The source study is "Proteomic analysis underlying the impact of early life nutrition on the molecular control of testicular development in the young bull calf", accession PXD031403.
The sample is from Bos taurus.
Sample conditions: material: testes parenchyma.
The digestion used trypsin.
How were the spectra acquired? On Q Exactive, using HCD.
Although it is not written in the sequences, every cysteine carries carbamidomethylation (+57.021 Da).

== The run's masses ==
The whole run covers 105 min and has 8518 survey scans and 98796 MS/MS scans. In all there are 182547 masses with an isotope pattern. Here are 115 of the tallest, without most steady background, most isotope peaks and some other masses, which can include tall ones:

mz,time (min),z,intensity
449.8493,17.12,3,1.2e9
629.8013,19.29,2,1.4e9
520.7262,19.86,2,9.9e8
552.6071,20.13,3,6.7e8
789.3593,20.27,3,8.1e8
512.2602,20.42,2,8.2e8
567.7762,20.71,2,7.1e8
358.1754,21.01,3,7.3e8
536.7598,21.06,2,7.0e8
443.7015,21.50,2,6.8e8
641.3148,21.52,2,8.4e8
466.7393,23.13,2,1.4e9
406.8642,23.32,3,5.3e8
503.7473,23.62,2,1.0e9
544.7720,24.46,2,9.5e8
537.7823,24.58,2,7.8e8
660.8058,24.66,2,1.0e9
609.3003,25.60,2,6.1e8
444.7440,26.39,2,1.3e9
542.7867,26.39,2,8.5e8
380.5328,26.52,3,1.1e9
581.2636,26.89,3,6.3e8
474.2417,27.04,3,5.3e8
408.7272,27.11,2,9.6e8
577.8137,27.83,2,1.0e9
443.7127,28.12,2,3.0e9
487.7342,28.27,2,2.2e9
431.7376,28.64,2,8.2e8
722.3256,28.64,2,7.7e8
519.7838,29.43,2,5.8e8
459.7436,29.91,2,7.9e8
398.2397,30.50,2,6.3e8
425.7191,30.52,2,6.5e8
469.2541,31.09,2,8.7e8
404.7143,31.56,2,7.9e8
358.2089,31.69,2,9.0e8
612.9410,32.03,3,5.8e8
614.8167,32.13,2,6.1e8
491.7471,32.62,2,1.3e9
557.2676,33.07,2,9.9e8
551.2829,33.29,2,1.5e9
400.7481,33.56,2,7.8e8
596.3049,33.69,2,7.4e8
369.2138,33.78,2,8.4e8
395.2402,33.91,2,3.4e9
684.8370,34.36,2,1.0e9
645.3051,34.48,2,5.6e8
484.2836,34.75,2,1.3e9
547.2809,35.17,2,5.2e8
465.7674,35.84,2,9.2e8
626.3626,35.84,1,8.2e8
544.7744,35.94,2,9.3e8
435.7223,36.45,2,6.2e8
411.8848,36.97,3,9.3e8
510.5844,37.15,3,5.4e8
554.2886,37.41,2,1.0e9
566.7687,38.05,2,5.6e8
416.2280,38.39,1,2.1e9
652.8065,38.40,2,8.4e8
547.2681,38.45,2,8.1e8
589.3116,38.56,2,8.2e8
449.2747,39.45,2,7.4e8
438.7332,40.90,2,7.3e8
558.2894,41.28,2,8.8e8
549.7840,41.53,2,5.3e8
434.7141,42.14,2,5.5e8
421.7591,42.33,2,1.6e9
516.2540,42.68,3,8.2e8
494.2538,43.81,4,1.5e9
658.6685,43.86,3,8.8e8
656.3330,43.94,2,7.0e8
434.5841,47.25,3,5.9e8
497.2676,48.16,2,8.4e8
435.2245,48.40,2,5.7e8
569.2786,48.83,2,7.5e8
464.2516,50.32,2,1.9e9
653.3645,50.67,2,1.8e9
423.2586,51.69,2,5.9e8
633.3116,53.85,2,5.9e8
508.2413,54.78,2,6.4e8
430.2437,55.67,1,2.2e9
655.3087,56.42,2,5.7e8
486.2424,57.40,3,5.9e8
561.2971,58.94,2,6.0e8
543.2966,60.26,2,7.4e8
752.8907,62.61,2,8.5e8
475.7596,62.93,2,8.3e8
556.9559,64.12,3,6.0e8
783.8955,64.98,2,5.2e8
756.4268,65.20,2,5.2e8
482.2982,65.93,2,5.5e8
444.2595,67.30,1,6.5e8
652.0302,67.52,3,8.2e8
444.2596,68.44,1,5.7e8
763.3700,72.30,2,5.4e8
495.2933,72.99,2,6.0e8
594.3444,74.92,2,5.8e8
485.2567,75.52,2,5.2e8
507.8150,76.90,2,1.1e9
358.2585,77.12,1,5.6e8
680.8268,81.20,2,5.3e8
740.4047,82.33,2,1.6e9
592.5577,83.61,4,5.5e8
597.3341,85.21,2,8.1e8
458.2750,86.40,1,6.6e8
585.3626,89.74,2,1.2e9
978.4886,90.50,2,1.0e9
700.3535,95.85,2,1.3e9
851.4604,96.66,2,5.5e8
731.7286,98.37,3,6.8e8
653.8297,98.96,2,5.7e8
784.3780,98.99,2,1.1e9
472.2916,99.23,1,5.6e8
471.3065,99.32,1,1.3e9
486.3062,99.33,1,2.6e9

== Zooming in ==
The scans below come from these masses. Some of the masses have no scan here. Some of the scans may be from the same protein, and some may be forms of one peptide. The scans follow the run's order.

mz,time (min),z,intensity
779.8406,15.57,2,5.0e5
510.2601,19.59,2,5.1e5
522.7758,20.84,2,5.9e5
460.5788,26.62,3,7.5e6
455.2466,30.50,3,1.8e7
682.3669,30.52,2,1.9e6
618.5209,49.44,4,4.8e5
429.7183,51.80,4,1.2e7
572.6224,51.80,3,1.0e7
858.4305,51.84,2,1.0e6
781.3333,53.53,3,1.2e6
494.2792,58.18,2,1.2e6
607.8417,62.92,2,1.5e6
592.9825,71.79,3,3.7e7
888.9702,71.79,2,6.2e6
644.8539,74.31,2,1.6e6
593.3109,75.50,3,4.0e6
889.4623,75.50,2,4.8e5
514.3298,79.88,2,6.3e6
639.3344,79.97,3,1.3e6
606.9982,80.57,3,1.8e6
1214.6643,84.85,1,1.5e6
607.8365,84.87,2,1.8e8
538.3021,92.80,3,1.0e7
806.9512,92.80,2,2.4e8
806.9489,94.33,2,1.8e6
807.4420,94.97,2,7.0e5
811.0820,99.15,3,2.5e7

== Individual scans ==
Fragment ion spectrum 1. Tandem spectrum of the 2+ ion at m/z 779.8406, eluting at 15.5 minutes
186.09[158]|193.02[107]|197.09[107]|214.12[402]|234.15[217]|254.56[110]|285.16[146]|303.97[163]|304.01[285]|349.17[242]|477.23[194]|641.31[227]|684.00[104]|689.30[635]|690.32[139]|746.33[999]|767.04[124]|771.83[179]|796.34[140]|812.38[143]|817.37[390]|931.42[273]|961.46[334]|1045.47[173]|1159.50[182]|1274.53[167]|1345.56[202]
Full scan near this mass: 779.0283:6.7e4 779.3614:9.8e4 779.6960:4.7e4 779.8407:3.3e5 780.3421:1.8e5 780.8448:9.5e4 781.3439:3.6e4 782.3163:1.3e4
Matched peaks:
- 234.15: y2
- 349.17: y3
- 477.23: y4
- 689.30: y6
- 746.33: y7
- 817.37: y8
- 931.42: y9
- 1045.47: y10
- 1159.50: y11
- 1274.53: y12
- 1345.56: y13
- 214.12: b2
- 285.16: b3
- 197.09: b2-17
- 796.34: b8-17
- 186.09: int(NA)
Leading candidate: VNADNNNAGPDQDSK (almost certain, 99%)
Source protein: Steroid 17-alpha-hydroxylase/17,20 lyase (CYP17A1, P05185)

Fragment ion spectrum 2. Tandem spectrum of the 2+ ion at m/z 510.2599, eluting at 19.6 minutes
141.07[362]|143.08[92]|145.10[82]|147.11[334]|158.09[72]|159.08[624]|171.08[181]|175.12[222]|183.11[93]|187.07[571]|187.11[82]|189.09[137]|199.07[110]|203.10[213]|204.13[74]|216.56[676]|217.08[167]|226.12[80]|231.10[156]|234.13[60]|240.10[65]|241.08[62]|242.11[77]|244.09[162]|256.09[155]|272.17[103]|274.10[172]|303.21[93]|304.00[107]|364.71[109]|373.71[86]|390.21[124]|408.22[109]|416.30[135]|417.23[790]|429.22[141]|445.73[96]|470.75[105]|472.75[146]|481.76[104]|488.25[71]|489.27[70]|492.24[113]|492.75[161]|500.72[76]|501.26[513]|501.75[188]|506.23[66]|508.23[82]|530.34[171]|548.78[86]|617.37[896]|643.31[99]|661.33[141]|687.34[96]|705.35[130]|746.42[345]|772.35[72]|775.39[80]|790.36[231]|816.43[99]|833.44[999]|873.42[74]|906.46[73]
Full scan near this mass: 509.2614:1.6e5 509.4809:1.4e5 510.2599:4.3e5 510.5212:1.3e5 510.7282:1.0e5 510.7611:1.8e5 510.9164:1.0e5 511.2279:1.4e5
Matched peaks:
- 147.11: y1
- 303.21: y2
- 416.30: y3
- 530.34: y4
- 617.37: y5
- 746.42: y6
- 373.71: y6^2+
- 833.44: y7
- 417.23: y7^2+
- 481.76: y8^2+
- 187.07: b2
- 274.10: b3
- 873.42: b8
- 364.71: y6-18^2+
- 816.43: y7-17
- 408.22: y7-18^2+
- 472.75: y8-18^2+
- 256.09: b3-18
- 159.08: a2
- 501.26: precursor-18^2+
- 501.75: precursor-17^2+
- 189.09: int(ES-28)
- 199.07: int(ES-18)
- 217.08: int(ES)
Leading candidate: GESESNLRK (almost certain, 99%)
Source protein: Transitional endoplasmic reticulum ATPase (VCP, Q3ZBT1)

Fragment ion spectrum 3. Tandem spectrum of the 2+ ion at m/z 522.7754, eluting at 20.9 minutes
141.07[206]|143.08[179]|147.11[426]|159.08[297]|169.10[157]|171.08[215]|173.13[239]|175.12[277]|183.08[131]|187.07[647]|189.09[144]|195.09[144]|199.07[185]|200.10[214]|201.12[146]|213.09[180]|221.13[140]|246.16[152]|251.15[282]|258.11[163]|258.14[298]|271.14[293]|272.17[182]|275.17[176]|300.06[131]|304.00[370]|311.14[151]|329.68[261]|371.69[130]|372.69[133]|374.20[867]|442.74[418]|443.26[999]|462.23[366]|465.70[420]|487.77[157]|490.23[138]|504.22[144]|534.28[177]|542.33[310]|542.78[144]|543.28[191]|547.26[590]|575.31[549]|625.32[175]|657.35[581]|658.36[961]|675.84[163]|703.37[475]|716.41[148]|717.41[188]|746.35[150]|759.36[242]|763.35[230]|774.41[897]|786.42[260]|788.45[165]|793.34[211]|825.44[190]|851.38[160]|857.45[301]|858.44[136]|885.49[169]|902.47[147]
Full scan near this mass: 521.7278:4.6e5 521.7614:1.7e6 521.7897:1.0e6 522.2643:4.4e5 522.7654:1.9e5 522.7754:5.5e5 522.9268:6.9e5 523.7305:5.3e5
Matched peaks:
- 175.12: y1
- 246.16: y2
- 462.23: y4
- 575.31: y5
- 703.37: y6
- 774.41: y7
- 902.47: y8
- 143.08: b2
- 271.14: b3
Leading candidate: AAQAQLSEAR (almost certain, 99%)
Source protein: Intraflagellar transport protein 57 homolog (IFT57, Q5EA95)

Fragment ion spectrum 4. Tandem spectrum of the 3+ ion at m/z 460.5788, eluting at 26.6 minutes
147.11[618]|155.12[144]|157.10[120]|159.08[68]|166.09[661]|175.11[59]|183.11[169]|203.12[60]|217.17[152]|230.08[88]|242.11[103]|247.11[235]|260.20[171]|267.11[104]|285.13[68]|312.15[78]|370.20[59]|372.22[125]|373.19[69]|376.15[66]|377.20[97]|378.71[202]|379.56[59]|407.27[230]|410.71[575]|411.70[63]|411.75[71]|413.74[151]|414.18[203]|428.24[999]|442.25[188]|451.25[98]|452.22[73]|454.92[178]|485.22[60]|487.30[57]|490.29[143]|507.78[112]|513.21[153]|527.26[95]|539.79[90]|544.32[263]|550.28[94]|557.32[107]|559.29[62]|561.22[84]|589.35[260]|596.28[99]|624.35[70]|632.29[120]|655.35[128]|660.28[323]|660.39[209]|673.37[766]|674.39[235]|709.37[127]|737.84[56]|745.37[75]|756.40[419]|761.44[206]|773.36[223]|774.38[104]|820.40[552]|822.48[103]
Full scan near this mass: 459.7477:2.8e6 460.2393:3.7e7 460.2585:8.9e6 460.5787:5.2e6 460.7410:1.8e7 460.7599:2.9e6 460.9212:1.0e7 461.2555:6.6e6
Matched peaks:
- 487.30: y4
- 624.35: y5
- 539.79: y9^2+
- 507.78: y9-64^2+
- 175.11: a2
Leading candidate: TTVM(+15.99)IGHHQLAR (highly likely, 90%)
Source protein: Steroid 17-alpha-hydroxylase/17,20 lyase (CYP17A1, P05185)
Probable co-eluting peptide: VM(+15.99)EHFIK/2 at m/z 460.24, with y1 147.11, b2 247.11, y2 260.20, b3 376.15, y3 407.27, b4 513.21, y4 544.32, b5 660.28, y5 673.37, b6 773.36, y6 820.40

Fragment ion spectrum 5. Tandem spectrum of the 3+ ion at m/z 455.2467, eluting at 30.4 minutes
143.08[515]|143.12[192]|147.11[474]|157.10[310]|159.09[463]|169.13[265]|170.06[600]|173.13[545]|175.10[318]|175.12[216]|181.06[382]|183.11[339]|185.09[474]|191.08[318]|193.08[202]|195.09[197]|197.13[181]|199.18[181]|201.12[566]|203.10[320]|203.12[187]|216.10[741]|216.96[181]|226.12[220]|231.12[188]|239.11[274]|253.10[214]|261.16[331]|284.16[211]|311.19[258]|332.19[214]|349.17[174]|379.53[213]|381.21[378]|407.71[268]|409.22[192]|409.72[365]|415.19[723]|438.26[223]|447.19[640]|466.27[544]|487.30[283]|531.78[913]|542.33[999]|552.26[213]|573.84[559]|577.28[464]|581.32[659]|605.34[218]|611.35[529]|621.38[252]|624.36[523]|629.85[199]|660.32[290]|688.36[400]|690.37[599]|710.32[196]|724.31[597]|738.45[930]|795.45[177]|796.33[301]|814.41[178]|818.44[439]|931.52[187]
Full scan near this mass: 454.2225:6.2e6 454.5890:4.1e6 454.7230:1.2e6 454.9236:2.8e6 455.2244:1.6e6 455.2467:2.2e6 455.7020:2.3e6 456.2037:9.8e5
Compared with scan 4, the neutral mass is about 16.00 Da lighter. The peaks in common include scan 4's y4 and y5. Shifted by that mass, divided by the ion's charge: that scan's y9^2+ to 531.78.
Matched peaks:
- 175.12: y1
- 487.30: y4
- 624.36: y5
- 381.21: y6^2+
- 818.44: y7
- 409.72: y7^2+
- 931.52: y8
- 466.27: y8^2+
- 531.78: y9^2+
- 581.32: y10^2+
- 203.10: b2
- 185.09: b2-18
- 284.16: b3-18
Leading candidate: TTVMIGHHQLAR (almost certain, 99%)
Source protein: Steroid 17-alpha-hydroxylase/17,20 lyase (CYP17A1, P05185)

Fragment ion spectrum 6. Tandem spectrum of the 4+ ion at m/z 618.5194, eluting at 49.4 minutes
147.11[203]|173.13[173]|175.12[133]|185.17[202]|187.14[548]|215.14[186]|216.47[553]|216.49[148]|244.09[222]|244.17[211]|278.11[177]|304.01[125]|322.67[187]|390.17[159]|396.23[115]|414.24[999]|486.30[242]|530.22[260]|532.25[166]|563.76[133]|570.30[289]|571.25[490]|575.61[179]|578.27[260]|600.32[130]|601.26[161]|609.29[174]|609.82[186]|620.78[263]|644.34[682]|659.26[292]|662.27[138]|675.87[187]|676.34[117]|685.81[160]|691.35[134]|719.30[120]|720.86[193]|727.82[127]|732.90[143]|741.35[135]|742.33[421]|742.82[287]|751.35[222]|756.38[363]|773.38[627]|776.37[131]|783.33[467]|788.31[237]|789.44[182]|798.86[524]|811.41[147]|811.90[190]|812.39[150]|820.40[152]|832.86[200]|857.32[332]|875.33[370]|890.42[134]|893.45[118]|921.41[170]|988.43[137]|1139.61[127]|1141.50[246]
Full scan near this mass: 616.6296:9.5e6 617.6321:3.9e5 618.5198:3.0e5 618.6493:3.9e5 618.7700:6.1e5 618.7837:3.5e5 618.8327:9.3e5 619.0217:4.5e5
Matched peaks: no assignments
Leading candidate: no confident match

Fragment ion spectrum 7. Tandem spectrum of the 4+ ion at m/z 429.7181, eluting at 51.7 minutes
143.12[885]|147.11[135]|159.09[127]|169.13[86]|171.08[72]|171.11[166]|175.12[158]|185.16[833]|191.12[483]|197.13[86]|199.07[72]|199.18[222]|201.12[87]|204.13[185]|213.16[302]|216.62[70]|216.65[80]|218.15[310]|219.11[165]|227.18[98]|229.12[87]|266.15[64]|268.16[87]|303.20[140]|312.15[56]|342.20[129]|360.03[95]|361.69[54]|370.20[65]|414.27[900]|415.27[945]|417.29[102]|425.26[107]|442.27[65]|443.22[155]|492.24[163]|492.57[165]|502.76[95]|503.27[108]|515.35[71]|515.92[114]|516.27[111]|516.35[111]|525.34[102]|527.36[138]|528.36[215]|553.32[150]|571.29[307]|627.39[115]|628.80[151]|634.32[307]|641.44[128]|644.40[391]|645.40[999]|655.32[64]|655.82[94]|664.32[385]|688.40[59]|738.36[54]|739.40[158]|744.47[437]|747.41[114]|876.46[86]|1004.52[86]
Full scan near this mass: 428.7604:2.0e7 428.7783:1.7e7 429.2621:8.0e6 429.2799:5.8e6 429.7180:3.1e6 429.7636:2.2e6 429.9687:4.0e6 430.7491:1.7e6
Matched peaks:
- 175.12: y1
- 425.26: y3
- 553.32: y4
- 739.40: y5
- 370.20: y5^2+
- 876.46: y6
- 1004.52: y8
- 502.76: y8^2+
- 571.29: y9^2+
- 628.80: y10^2+
- 664.32: y11^2+
- 443.22: y11^3+
- 492.24: y12^3+
- 515.92: y13^3+
- 171.11: b2
- 361.69: y5-17^2+
- 655.32: y11-18^2+
- 143.12: a2
- 159.09: imm(W)
- 492.57: y12^3+ 13C
- 655.82: y11-18^2+ 13C
Leading candidate: GIAFADHGAHWQLHR (almost certain, 99%)
Source protein: Steroid 17-alpha-hydroxylase/17,20 lyase (CYP17A1, P05185)
Probable co-eluting peptide: IVEVLVGK/2 at m/z 428.78, with y1 147.11, y2 204.13, b2 213.16, y3 303.20, b3 342.20, y5 515.35, y6 644.40

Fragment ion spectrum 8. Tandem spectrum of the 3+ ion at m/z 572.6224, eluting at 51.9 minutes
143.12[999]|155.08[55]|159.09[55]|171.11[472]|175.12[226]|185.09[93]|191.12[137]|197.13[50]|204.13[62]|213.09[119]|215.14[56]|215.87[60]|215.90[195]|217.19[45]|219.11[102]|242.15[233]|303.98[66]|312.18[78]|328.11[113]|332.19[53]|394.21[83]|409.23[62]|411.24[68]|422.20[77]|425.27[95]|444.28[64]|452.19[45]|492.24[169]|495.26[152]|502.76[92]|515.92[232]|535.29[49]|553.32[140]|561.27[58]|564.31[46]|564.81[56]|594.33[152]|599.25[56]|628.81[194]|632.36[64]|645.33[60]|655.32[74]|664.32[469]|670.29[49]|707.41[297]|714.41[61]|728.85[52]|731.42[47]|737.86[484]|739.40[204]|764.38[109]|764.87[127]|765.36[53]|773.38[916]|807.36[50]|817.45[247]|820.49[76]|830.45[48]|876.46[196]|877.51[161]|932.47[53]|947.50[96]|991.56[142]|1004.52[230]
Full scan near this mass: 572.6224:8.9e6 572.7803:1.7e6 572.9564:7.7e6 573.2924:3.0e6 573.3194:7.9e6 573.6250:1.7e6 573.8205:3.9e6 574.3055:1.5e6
Same neutral mass as scan 7, at another charge and at about the same time. The peaks in common include scan 7's y5, y6, y8, y8^2+, y10^2+, y11^2+, y12^3+ and y13^3+.
Matched peaks:
- 175.12: y1
- 312.18: y2
- 425.27: y3
- 553.32: y4
- 739.40: y5
- 876.46: y6
- 947.50: y7
- 1004.52: y8
- 502.76: y8^2+
- 628.81: y10^2+
- 664.32: y11^2+
- 737.86: y12^2+
- 492.24: y12^3+
- 773.38: y13^2+
- 515.92: y13^3+
- 171.11: b2
- 242.15: b3
- 655.32: y11-18^2+
- 728.85: y12-18^2+
- 764.38: y13-18^2+
- 764.87: y13-17^2+
- 143.12: a2
- 191.12: int(AF-28)
- 219.11: int(AF)
- 159.09: imm(W)
Leading candidate: GIAFADHGAHWQLHR (almost certain, 99%)
Source protein: Steroid 17-alpha-hydroxylase/17,20 lyase (CYP17A1, P05185)
Probable co-eluting peptide: GPNGLLVYQGK/2 at m/z 573.32, with b2 155.08, y2 204.13, y3 332.19, y4 495.26, y5 594.33, y6 707.41, y7 820.49, y8 877.51, y9 991.56

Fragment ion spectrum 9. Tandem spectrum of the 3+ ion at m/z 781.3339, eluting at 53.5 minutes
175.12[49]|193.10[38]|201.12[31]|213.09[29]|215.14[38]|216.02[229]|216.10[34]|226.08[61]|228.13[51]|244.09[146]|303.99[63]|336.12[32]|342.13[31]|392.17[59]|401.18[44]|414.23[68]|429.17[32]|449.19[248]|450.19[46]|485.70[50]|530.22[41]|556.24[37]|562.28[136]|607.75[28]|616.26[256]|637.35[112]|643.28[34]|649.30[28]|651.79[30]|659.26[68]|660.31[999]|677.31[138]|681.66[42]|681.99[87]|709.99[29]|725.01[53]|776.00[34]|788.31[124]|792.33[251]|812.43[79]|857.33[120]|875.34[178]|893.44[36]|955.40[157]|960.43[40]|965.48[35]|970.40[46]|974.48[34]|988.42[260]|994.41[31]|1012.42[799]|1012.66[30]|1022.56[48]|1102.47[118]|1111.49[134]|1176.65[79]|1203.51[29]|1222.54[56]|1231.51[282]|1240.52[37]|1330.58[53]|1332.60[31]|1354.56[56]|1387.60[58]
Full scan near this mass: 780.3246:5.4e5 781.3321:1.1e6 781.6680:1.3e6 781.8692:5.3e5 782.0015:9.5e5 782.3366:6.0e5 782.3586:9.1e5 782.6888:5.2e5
Matched peaks:
- 175.12: y1
- 392.17: y3
- 449.19: y4
- 562.28: y5
- 677.31: y6
- 792.33: y7
- 955.40: y8
- 1012.42: y9
- 1111.49: y10
- 556.24: y10^2+
- 1240.52: y11
- 1354.56: y12
- 401.18: b3
- 530.22: b4
- 659.26: b5
- 788.31: b6
- 875.34: b7
- 988.42: b8
- 1102.47: b9
- 1231.51: b10
- 616.26: b10^2+
- 1330.58: b11
- 1387.60: b12
- 994.41: y9-18
- 857.33: b7-18
- 429.17: b7-18^2+
- 970.40: b8-18
- 485.70: b8-18^2+
- 607.75: b10-17^2+
- 960.43: a8
- 1203.51: a10
- 201.12: int(SL)
- 216.10: int(NE-28)
- 226.08: int(NE-18)
- 228.13: int(LN)
- 244.09: int(NE)
- 336.12: int(GYD)
Leading candidate: REDEEESLNEVGYDDIGGCR (almost certain, 99%)
Source protein: Transitional endoplasmic reticulum ATPase (VCP, Q3ZBT1)

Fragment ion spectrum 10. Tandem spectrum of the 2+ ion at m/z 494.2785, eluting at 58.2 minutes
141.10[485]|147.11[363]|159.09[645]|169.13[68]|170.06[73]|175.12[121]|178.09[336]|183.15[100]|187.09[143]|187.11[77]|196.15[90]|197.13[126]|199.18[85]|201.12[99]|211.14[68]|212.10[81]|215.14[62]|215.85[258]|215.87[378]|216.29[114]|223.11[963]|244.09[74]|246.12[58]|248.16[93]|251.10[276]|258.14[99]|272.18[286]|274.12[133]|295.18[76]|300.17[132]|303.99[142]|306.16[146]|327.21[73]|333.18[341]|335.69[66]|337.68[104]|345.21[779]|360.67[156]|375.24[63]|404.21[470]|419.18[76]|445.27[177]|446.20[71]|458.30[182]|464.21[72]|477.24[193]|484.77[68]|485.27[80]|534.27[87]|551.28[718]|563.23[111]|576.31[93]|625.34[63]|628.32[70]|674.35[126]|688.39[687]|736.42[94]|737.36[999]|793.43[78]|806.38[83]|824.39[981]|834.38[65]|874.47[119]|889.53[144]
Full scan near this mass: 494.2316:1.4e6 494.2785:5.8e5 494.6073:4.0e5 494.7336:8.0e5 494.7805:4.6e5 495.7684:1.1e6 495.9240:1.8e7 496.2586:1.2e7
Matched peaks:
- 147.11: y1
- 248.16: y2
- 345.21: y3
- 458.30: y4
- 688.39: y6
- 874.47: y7
- 300.17: b2
- 327.21: y3-18
- 335.69: y6-18^2+
- 272.18: a2
- 159.09: imm(W)
Leading candidate: LWTEIPTK (almost certain, 99%)
Source protein: Inositol 1,4,5-trisphosphate-gated calcium channel ITPR2 (ITPR2, Q8WN96)
Probable co-eluting peptide: YSWFAGEK/2 at m/z 494.23, with b2 251.10, y3 333.18, y4 404.21, y5 551.28, y6 737.36, y7 824.39

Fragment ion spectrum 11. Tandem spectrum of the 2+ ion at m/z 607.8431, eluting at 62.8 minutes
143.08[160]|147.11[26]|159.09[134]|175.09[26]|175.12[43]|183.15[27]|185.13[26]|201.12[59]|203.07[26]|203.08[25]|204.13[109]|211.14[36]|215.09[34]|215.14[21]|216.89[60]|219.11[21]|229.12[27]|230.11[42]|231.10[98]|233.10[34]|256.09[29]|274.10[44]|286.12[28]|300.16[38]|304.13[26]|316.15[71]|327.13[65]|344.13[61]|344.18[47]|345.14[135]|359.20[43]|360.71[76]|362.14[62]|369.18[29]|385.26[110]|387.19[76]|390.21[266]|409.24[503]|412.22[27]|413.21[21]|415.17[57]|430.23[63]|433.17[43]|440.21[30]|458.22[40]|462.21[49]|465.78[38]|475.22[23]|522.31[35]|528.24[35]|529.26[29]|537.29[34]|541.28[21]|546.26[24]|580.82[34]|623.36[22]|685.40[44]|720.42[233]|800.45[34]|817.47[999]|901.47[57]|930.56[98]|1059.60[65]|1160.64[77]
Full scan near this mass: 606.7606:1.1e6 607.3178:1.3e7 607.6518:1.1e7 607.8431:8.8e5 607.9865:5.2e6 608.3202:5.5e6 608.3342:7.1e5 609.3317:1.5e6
Matched peaks:
- 175.12: y1
- 685.40: y7
- 901.47: y9
- 201.12: b2
Leading candidate: LSLSEGGLVPSR (highly likely, 90%)
Source protein: Charged multivesicular body protein 7 (CHMP7, A6H704)
Probable co-eluting peptide: AASDIAMTELPPTHPIR/3 at m/z 607.32, with b2 143.08, b3 230.11, b4 345.14, y3 385.26, y4 522.31, b6 529.26, y5 623.36, y6 720.42, y7 817.47, y8 930.56, y9 1059.60, y10 1160.64

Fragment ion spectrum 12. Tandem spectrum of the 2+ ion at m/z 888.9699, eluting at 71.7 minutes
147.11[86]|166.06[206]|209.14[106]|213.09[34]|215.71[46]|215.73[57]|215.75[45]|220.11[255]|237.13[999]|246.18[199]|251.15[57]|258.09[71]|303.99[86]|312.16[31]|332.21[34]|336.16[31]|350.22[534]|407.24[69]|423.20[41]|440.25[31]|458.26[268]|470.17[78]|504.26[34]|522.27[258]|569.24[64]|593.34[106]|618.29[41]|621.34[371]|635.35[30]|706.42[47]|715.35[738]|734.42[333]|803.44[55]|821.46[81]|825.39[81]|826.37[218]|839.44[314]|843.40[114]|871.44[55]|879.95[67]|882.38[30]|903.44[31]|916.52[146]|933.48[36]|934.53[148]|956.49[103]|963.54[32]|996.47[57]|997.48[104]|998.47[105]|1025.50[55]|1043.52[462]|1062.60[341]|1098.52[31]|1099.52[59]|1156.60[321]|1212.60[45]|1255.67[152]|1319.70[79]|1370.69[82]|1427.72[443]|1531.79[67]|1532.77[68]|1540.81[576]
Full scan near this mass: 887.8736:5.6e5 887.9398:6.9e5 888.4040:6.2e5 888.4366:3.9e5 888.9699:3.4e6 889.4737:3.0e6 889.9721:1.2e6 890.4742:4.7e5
Matched peaks:
- 147.11: y1
- 246.18: y2
- 458.26: y4
- 618.29: y5
- 715.35: y6
- 843.40: y7
- 956.49: y8
- 1043.52: y9
- 1156.60: y10
- 1255.67: y11
- 1427.72: y13
- 1540.81: y14
- 839.44: y15^2+
- 237.13: b2
- 350.22: b3
- 407.24: b4
- 522.27: b5
- 621.34: b6
- 734.42: b7
- 821.46: b8
- 934.53: b9
- 1062.60: b10
- 440.25: y4-18
- 825.39: y7-18
- 826.37: y7-17
- 332.21: b3-18
- 504.26: b5-18
- 803.44: b8-18
- 916.52: b9-18
- 209.14: a2
- 593.34: a6
- 706.42: a7
- 213.09: int(PD)
- 251.15: int(HL)
- 258.09: int(PC)
- 312.16: int(PDV)
- 423.20: int(HLGD)
- 470.17: int(PCPD)
- 569.24: int(PCPDV)
Leading candidate: VHLGDVISIQPCPDVK (almost certain, 99%)
Source protein: Transitional endoplasmic reticulum ATPase (VCP, Q3ZBT1)

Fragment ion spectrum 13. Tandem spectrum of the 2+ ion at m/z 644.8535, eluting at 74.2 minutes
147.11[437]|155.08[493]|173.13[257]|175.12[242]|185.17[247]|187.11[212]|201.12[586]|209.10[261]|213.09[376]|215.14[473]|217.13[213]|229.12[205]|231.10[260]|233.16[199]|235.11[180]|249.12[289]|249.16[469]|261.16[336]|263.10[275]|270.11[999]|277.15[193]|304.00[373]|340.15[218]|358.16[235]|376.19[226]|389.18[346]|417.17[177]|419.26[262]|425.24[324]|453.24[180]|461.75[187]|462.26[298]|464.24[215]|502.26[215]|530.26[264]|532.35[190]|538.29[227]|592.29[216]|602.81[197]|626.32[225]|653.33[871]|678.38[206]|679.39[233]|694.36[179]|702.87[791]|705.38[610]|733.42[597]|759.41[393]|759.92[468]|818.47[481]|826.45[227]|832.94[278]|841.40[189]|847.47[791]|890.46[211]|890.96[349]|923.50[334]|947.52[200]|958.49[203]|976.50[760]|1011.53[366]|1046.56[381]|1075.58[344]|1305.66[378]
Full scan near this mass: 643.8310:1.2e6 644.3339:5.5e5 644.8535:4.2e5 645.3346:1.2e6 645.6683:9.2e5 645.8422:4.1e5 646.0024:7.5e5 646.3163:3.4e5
Matched peaks:
- 147.11: y1
- 464.24: y4
- 592.29: y5
- 705.38: y6
- 818.47: y7
- 1046.56: y9
- 358.16: b3
- 340.15: b3-18
- 453.24: b4-18
- 215.14: a2
Leading candidate: ELDILLQDTTK (almost certain, 99%)
Source protein: Charged multivesicular body protein 7 (CHMP7, A6H704)
Probable co-eluting peptide: GPDFLVTEVENGGSLGSKK/3 at m/z 645.33, with b2 155.08, b3 270.11, y4 419.26, b5 530.26, y5 532.35, y8 733.42, y9 847.47, b9 958.49, y10 976.50, y11 1075.58, y13 1305.66

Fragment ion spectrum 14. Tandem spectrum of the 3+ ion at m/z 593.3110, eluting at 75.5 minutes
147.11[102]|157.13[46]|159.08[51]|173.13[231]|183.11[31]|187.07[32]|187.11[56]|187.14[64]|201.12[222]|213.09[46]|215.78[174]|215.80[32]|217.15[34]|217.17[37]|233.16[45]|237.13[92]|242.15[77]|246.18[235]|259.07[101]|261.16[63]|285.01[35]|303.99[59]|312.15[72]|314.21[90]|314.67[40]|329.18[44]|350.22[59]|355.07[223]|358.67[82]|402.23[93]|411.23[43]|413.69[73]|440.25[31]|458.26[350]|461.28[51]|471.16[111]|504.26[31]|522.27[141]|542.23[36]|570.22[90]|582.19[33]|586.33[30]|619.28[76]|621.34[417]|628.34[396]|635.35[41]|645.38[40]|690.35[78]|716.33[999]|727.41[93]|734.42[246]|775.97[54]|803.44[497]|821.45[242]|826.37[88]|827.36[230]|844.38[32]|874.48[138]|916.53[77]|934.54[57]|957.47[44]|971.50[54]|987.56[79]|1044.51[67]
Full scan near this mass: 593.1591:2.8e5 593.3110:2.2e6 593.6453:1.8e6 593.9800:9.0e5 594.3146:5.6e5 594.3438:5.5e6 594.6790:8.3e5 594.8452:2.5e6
Matched peaks: no assignments
Leading candidate: no confident match

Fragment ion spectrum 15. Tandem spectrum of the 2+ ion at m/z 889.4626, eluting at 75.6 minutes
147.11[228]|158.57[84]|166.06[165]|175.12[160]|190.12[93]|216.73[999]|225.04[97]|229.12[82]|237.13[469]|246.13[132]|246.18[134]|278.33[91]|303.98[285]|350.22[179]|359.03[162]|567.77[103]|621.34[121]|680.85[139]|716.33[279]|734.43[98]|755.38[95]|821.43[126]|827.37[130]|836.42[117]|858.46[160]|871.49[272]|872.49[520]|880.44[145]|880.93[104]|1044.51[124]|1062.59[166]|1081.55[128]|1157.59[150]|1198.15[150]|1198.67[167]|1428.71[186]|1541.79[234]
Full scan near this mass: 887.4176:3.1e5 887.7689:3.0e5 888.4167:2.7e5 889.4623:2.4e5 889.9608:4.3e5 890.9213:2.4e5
Matched peaks: no assignments
Leading candidate: unknown

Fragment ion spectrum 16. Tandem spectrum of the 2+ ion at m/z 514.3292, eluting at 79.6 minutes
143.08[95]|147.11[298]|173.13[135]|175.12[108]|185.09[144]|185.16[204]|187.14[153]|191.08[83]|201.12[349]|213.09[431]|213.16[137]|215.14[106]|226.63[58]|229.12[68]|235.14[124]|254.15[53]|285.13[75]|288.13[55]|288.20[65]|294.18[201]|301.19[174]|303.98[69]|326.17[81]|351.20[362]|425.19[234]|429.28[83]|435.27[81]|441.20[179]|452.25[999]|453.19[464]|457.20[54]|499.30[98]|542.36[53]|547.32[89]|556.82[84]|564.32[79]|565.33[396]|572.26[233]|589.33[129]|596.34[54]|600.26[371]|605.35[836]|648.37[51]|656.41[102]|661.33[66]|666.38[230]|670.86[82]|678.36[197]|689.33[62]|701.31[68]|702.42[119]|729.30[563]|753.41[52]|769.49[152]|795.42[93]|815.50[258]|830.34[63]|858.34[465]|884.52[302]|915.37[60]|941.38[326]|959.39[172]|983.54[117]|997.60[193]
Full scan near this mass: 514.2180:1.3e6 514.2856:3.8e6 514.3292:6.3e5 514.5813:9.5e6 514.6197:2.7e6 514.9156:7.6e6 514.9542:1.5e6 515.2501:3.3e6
Matched peaks:
- 175.12: y1
- 288.20: y2
- 589.33: y5
- 702.42: y6
- 815.50: y7
- 213.16: b2
- 185.16: a2
Leading candidate: LVLLEATIR (highly likely, 90%)
Source protein: Steroid 17-alpha-hydroxylase/17,20 lyase (CYP17A1, P05185)

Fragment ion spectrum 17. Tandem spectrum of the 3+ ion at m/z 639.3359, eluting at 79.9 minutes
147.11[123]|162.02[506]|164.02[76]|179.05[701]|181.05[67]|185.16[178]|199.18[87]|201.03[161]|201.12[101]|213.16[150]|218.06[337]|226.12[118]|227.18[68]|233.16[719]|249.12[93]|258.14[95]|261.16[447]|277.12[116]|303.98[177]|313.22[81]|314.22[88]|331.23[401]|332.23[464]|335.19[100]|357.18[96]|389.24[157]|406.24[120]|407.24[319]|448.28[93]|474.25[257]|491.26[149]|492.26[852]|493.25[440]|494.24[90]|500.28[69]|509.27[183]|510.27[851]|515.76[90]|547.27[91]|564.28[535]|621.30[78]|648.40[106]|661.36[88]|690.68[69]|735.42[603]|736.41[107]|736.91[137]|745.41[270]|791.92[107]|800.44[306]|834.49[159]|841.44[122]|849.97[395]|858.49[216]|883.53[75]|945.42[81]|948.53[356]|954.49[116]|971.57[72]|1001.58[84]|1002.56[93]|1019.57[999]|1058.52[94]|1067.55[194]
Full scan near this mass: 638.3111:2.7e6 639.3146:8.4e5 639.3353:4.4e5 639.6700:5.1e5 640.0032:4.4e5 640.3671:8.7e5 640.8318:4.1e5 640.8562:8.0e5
Matched peaks:
- 147.11: y1
- 389.24: y3
- 745.41: y6
- 858.49: y7
- 971.57: y8
- 736.41: y12^2+
- 800.44: y13^2+
- 849.97: y14^2+
- 218.06: b2
- 945.42: b8
- 258.14: y2-18
- 791.92: y13-17^2+
- 736.91: y12^2+ 13C
Leading candidate: GCVQTRNELLNEILEK (almost certain, 99%)
Source protein: Steroid 17-alpha-hydroxylase/17,20 lyase (CYP17A1, P05185)

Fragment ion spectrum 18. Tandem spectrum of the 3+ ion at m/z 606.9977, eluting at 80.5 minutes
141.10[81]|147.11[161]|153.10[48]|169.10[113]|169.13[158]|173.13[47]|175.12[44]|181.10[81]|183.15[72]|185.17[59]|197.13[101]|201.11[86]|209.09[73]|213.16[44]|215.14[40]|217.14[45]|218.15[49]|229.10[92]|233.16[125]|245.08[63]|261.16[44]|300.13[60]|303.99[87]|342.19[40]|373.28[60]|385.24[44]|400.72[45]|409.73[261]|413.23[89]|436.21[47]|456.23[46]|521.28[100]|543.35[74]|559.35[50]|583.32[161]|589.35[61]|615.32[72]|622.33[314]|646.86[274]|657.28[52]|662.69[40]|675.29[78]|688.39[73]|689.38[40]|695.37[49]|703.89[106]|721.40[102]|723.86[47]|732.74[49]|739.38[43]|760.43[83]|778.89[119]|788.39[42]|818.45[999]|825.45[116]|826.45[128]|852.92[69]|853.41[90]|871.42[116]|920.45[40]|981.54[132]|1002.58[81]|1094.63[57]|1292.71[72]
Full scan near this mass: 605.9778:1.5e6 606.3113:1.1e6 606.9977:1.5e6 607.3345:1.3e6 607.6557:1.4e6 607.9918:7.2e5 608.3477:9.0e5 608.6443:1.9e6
Matched peaks:
- 147.11: y1
- 373.28: y3
- 559.35: y5
- 688.39: y6
- 825.45: y7
- 981.54: y9
- 1094.63: y10
- 1292.71: y12
- 646.86: y12^2+
- 703.89: y13^2+
- 760.43: y14^2+
- 583.32: y16^3+
- 169.10: b2
- 300.13: b3
- 413.23: b4
- 723.86: b14^2+
- 695.37: y13-17^2+
- 141.10: a2
- 342.19: int(PML)
Leading candidate: APMLNPTLGVHEADLLK (almost certain, 99%)
Source protein: NAD(P) transhydrogenase, mitochondrial (NNT, P11024)
Probable co-eluting peptide: SATQSAEITIPVTFQAR/3 at m/z 607.32, with y1 175.12, y4 521.28, y5 622.33, b7 675.29, y6 721.40, y7 818.45

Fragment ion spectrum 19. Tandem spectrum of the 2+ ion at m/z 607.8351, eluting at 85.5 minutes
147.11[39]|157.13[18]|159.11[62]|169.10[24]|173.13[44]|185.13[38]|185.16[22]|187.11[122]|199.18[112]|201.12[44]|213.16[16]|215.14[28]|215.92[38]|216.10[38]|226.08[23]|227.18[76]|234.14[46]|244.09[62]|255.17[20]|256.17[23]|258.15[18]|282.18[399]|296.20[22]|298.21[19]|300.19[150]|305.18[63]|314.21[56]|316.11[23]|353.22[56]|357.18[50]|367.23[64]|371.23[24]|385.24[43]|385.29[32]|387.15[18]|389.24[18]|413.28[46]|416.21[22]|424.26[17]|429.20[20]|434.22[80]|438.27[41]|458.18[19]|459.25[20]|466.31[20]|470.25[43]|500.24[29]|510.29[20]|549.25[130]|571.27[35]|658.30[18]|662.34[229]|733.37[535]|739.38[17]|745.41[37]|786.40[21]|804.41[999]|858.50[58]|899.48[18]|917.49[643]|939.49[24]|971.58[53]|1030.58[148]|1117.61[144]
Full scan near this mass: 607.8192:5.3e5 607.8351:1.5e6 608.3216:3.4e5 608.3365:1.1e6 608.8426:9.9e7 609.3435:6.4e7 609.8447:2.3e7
Relative to scan 17, the neutral mass is about 701.33 Da lighter. Recurring here: scan 17's y1, y3, y6, y7 and y8. Shifted by that mass: scan 17's b8 to 244.09 (b2 here).
Matched peaks:
- 147.11: y1
- 389.24: y3
- 745.41: y6
- 858.50: y7
- 971.58: y8
- 244.09: b2
- 357.18: b3
- 258.15: y2-18
- 371.23: y3-18
- 226.08: b2-18
- 216.10: a2
Leading candidate: NELLNEILEK (highly likely, 90%)
Source protein: Steroid 17-alpha-hydroxylase/17,20 lyase (CYP17A1, P05185)

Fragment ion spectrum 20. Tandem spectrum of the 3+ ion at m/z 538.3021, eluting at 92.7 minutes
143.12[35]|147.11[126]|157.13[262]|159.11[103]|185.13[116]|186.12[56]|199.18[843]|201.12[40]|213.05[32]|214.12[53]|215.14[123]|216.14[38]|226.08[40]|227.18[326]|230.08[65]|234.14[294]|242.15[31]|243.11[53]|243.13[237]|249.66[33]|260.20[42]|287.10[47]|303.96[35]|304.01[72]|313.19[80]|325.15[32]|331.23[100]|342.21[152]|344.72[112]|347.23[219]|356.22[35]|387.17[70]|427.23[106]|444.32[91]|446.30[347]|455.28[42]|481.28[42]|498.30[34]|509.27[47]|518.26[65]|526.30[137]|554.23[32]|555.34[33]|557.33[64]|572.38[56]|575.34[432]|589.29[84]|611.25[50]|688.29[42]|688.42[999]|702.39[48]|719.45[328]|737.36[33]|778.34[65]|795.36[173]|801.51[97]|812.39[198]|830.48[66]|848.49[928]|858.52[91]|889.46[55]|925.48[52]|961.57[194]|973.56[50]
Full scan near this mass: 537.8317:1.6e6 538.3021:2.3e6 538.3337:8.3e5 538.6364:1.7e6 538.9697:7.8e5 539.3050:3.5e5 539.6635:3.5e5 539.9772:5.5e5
Matched peaks:
- 147.11: y1
- 234.14: y2
- 347.23: y3
- 446.30: y4
- 575.34: y5
- 688.42: y6
- 344.72: y6^2+
- 801.51: y7
- 858.52: y8
- 973.56: y9
- 185.13: b2
- 313.19: b3
- 427.23: b4
- 526.30: b5
- 812.39: b8
- 925.48: b9
- 216.14: y2-18
- 215.14: y4-17^2+
- 557.33: y5-18
- 509.27: b5-17
- 737.36: b7-18
- 795.36: b8-17
- 157.13: a2
- 498.30: a5
- 186.12: int(NV-28)
- 201.12: int(LS)
- 214.12: int(NV)
- 230.08: int(ND)
- 242.15: int(IQ)
- 243.11: int(QN)
- 243.13: int(LE)
- 287.10: int(NDG)
- 455.28: int(ILEV)
Leading candidate: AIQNVNDGILEVLSK (almost certain, 99%)
Source protein: Steroid 17-alpha-hydroxylase/17,20 lyase (CYP17A1, P05185)
Probable co-eluting peptide: LLEFQLALK/2 at m/z 537.83, with b2 227.18, y2 260.20, y3 331.23, b3 356.22, y4 444.32, y5 572.38, y6 719.45, y7 848.49, y8 961.57

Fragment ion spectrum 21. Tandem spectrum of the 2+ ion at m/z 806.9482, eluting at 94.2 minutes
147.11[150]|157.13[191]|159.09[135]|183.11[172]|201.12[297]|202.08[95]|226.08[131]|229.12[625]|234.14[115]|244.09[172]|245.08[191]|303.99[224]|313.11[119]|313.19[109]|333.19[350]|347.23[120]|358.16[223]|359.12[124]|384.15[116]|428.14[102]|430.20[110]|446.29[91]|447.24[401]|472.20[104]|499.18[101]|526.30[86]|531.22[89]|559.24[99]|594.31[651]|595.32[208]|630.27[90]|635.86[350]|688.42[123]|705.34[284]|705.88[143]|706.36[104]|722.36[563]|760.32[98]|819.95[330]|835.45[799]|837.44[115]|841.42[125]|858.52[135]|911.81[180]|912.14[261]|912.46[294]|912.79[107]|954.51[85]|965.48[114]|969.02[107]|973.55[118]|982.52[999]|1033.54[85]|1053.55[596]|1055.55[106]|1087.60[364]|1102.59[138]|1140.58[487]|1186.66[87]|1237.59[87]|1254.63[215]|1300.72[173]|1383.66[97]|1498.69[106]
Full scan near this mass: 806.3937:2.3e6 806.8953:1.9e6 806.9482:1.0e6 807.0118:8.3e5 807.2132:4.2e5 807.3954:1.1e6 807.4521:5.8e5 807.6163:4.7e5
Same neutral mass as scan 20, in a different charge state. Recurring here: scan 20's b5, y1, y2, y3, y4, y6, y8 and y9.
Matched peaks:
- 147.11: y1
- 234.14: y2
- 347.23: y3
- 446.29: y4
- 688.42: y6
- 858.52: y8
- 973.55: y9
- 1087.60: y10
- 1186.66: y11
- 1300.72: y12
- 313.19: b3
- 526.30: b5
- 705.88: y13-18^2+
- 157.13: a2
Leading candidate: AIQNVNDGILEVLSK (highly likely, 90%)
Source protein: Steroid 17-alpha-hydroxylase/17,20 lyase (CYP17A1, P05185)
Probable co-eluting peptide: LDENSAFLQFNWK/2 at m/z 806.39, with b2 229.12, y2 333.19, b3 358.16, y3 447.24, b4 472.20, b5 559.24, y4 594.31, b6 630.27, y5 722.36, y6 835.45, y7 982.52, y8 1053.55, y9 1140.58, y10 1254.63, y11 1383.66, y12 1498.69

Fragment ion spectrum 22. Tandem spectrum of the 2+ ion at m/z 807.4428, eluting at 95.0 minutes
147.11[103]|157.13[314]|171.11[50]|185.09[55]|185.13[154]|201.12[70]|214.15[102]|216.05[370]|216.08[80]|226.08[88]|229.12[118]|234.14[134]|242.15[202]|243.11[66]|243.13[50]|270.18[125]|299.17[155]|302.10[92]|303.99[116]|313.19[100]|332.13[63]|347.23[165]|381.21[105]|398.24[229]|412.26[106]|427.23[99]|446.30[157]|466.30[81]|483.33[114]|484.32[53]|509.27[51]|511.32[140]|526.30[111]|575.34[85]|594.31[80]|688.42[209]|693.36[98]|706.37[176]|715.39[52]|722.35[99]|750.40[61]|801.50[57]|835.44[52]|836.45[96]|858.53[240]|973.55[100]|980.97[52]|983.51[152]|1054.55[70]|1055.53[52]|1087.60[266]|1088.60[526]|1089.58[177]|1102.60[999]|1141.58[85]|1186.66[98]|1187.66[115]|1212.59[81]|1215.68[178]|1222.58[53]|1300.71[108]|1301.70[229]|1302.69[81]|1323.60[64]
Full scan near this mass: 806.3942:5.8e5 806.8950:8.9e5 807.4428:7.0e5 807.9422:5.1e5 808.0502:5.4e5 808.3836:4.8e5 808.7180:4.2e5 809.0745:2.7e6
Compared with scan 20, the neutral mass is about 0.99 Da heavier. Recurring here: that scan's y2, y3, y4, y5, y6, y7, y8 and y9.
Matched peaks:
- 147.11: y1
- 234.14: y2
- 347.23: y3
- 446.30: y4
- 575.34: y5
- 688.42: y6
- 801.50: y7
- 858.53: y8
- 973.55: y9
- 1088.60: y10
- 1187.66: y11
- 1301.70: y12
- 715.39: y13^2+
- 185.13: b2
- 313.19: b3
- 427.23: b4
- 526.30: b5
- 706.37: y13-18^2+
- 509.27: b5-17
- 157.13: a2
Leading candidate: AIQNVN(+0.98)DGILEVLSK (highly likely, 95%)
Source protein: Steroid 17-alpha-hydroxylase/17,20 lyase (CYP17A1, P05185)

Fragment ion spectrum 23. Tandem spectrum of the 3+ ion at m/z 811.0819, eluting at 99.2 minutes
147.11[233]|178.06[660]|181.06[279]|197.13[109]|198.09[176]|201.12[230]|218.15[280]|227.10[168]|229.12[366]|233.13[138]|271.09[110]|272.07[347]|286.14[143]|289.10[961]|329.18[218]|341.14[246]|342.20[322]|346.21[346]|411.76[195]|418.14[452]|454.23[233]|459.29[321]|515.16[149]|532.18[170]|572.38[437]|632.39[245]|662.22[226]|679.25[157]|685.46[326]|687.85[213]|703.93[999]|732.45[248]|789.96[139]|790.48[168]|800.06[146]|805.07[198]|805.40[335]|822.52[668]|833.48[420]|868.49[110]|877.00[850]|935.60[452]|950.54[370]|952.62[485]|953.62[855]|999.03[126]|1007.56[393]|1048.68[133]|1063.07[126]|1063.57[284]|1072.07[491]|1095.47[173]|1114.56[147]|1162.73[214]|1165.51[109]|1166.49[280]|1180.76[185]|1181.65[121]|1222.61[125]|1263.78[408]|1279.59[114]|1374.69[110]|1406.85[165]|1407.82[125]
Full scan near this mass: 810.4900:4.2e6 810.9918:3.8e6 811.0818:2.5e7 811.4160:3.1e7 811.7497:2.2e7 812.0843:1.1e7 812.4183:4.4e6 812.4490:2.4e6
Matched peaks:
- 147.11: y1
- 218.15: y2
- 346.21: y3
- 459.29: y4
- 572.38: y5
- 685.46: y6
- 822.52: y7
- 411.76: y7^2+
- 935.60: y8
- 1048.68: y9
- 1162.73: y10
- 1263.78: y11
- 632.39: y11^2+
- 732.45: y13^2+
- 789.96: y14^2+
- 833.48: y15^2+
- 877.00: y16^2+
- 950.54: y17^2+
- 1007.56: y18^2+
- 1072.07: y19^2+
- 289.10: b2
- 418.14: b3
- 532.18: b4
- 679.25: b5
- 201.12: y2-17
- 329.18: y3-17
- 868.49: y16-17^2+
- 999.03: y18-17^2+
- 1063.07: y19-18^2+
- 1063.57: y19-17^2+
- 271.09: b2-18
- 272.07: b2-17
- 515.16: b4-17
- 662.22: b5-17
- 805.07: precursor-18^3+
- 805.40: precursor-17^3+
Leading candidate: CQENFSSDSITNLLHILIQAK (almost certain, 99%)
Source protein: Steroid 17-alpha-hydroxylase/17,20 lyase (CYP17A1, P05185)

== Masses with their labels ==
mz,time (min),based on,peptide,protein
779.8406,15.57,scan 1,VNADNNNAGPDQDSK,CYP17A1
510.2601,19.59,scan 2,GESESNLRK,VCP
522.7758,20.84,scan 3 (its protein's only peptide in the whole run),AAQAQLSEAR,IFT57 (rests on one peptide)
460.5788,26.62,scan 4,TTVM(+15.99)IGHHQLAR,CYP17A1
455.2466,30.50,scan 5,TTVMIGHHQLAR,CYP17A1
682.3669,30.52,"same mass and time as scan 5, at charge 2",TTVMIGHHQLAR,CYP17A1
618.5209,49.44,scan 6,unknown,-
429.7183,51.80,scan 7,GIAFADHGAHWQLHR,CYP17A1
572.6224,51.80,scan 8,GIAFADHGAHWQLHR,CYP17A1
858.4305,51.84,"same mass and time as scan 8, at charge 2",GIAFADHGAHWQLHR,CYP17A1
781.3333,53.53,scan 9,REDEEESLNEVGYDDIGGCR,VCP
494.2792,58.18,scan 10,LWTEIPTK,ITPR2
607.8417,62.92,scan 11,LSLSEGGLVPSR,CHMP7
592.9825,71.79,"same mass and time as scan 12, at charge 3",VHLGDVISIQPCPDVK,VCP
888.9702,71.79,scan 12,VHLGDVISIQPCPDVK,VCP
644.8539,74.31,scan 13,ELDILLQDTTK,CHMP7
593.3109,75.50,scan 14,unknown,-
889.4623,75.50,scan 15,unknown,-
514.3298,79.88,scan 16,LVLLEATIR,CYP17A1
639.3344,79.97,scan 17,GCVQTRNELLNEILEK,CYP17A1
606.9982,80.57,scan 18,APMLNPTLGVHEADLLK,NNT
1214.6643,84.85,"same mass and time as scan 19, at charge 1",NELLNEILEK,CYP17A1
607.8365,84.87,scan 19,NELLNEILEK,CYP17A1
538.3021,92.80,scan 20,AIQNVNDGILEVLSK,CYP17A1
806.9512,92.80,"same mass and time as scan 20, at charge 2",AIQNVNDGILEVLSK,CYP17A1
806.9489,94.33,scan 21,AIQNVNDGILEVLSK,CYP17A1
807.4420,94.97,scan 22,AIQNVN(+0.98)DGILEVLSK,CYP17A1
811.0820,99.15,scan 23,CQENFSSDSITNLLHILIQAK,CYP17A1

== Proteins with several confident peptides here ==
- Scans 1, 4, 5, 7, 8, 16, 17, 19, 20, 21, 22 and 23: 8 peptides of Steroid 17-alpha-hydroxylase/17,20 lyase (CYP17A1, P05185). These scans cover residues 72-83, 111-125, 197-211, 234-285 and 350-358 of its 509 residues.
- Scans 2, 9 and 12: 3 peptides of Transitional endoplasmic reticulum ATPase (VCP, Q3ZBT1). These scans cover residues 94-109, 191-210 and 280-288 of its 806 residues.
- Scans 11 and 13: 2 peptides of Charged multivesicular body protein 7 (CHMP7, A6H704). These scans cover residues 383-393 and 428-439 of its 450 residues.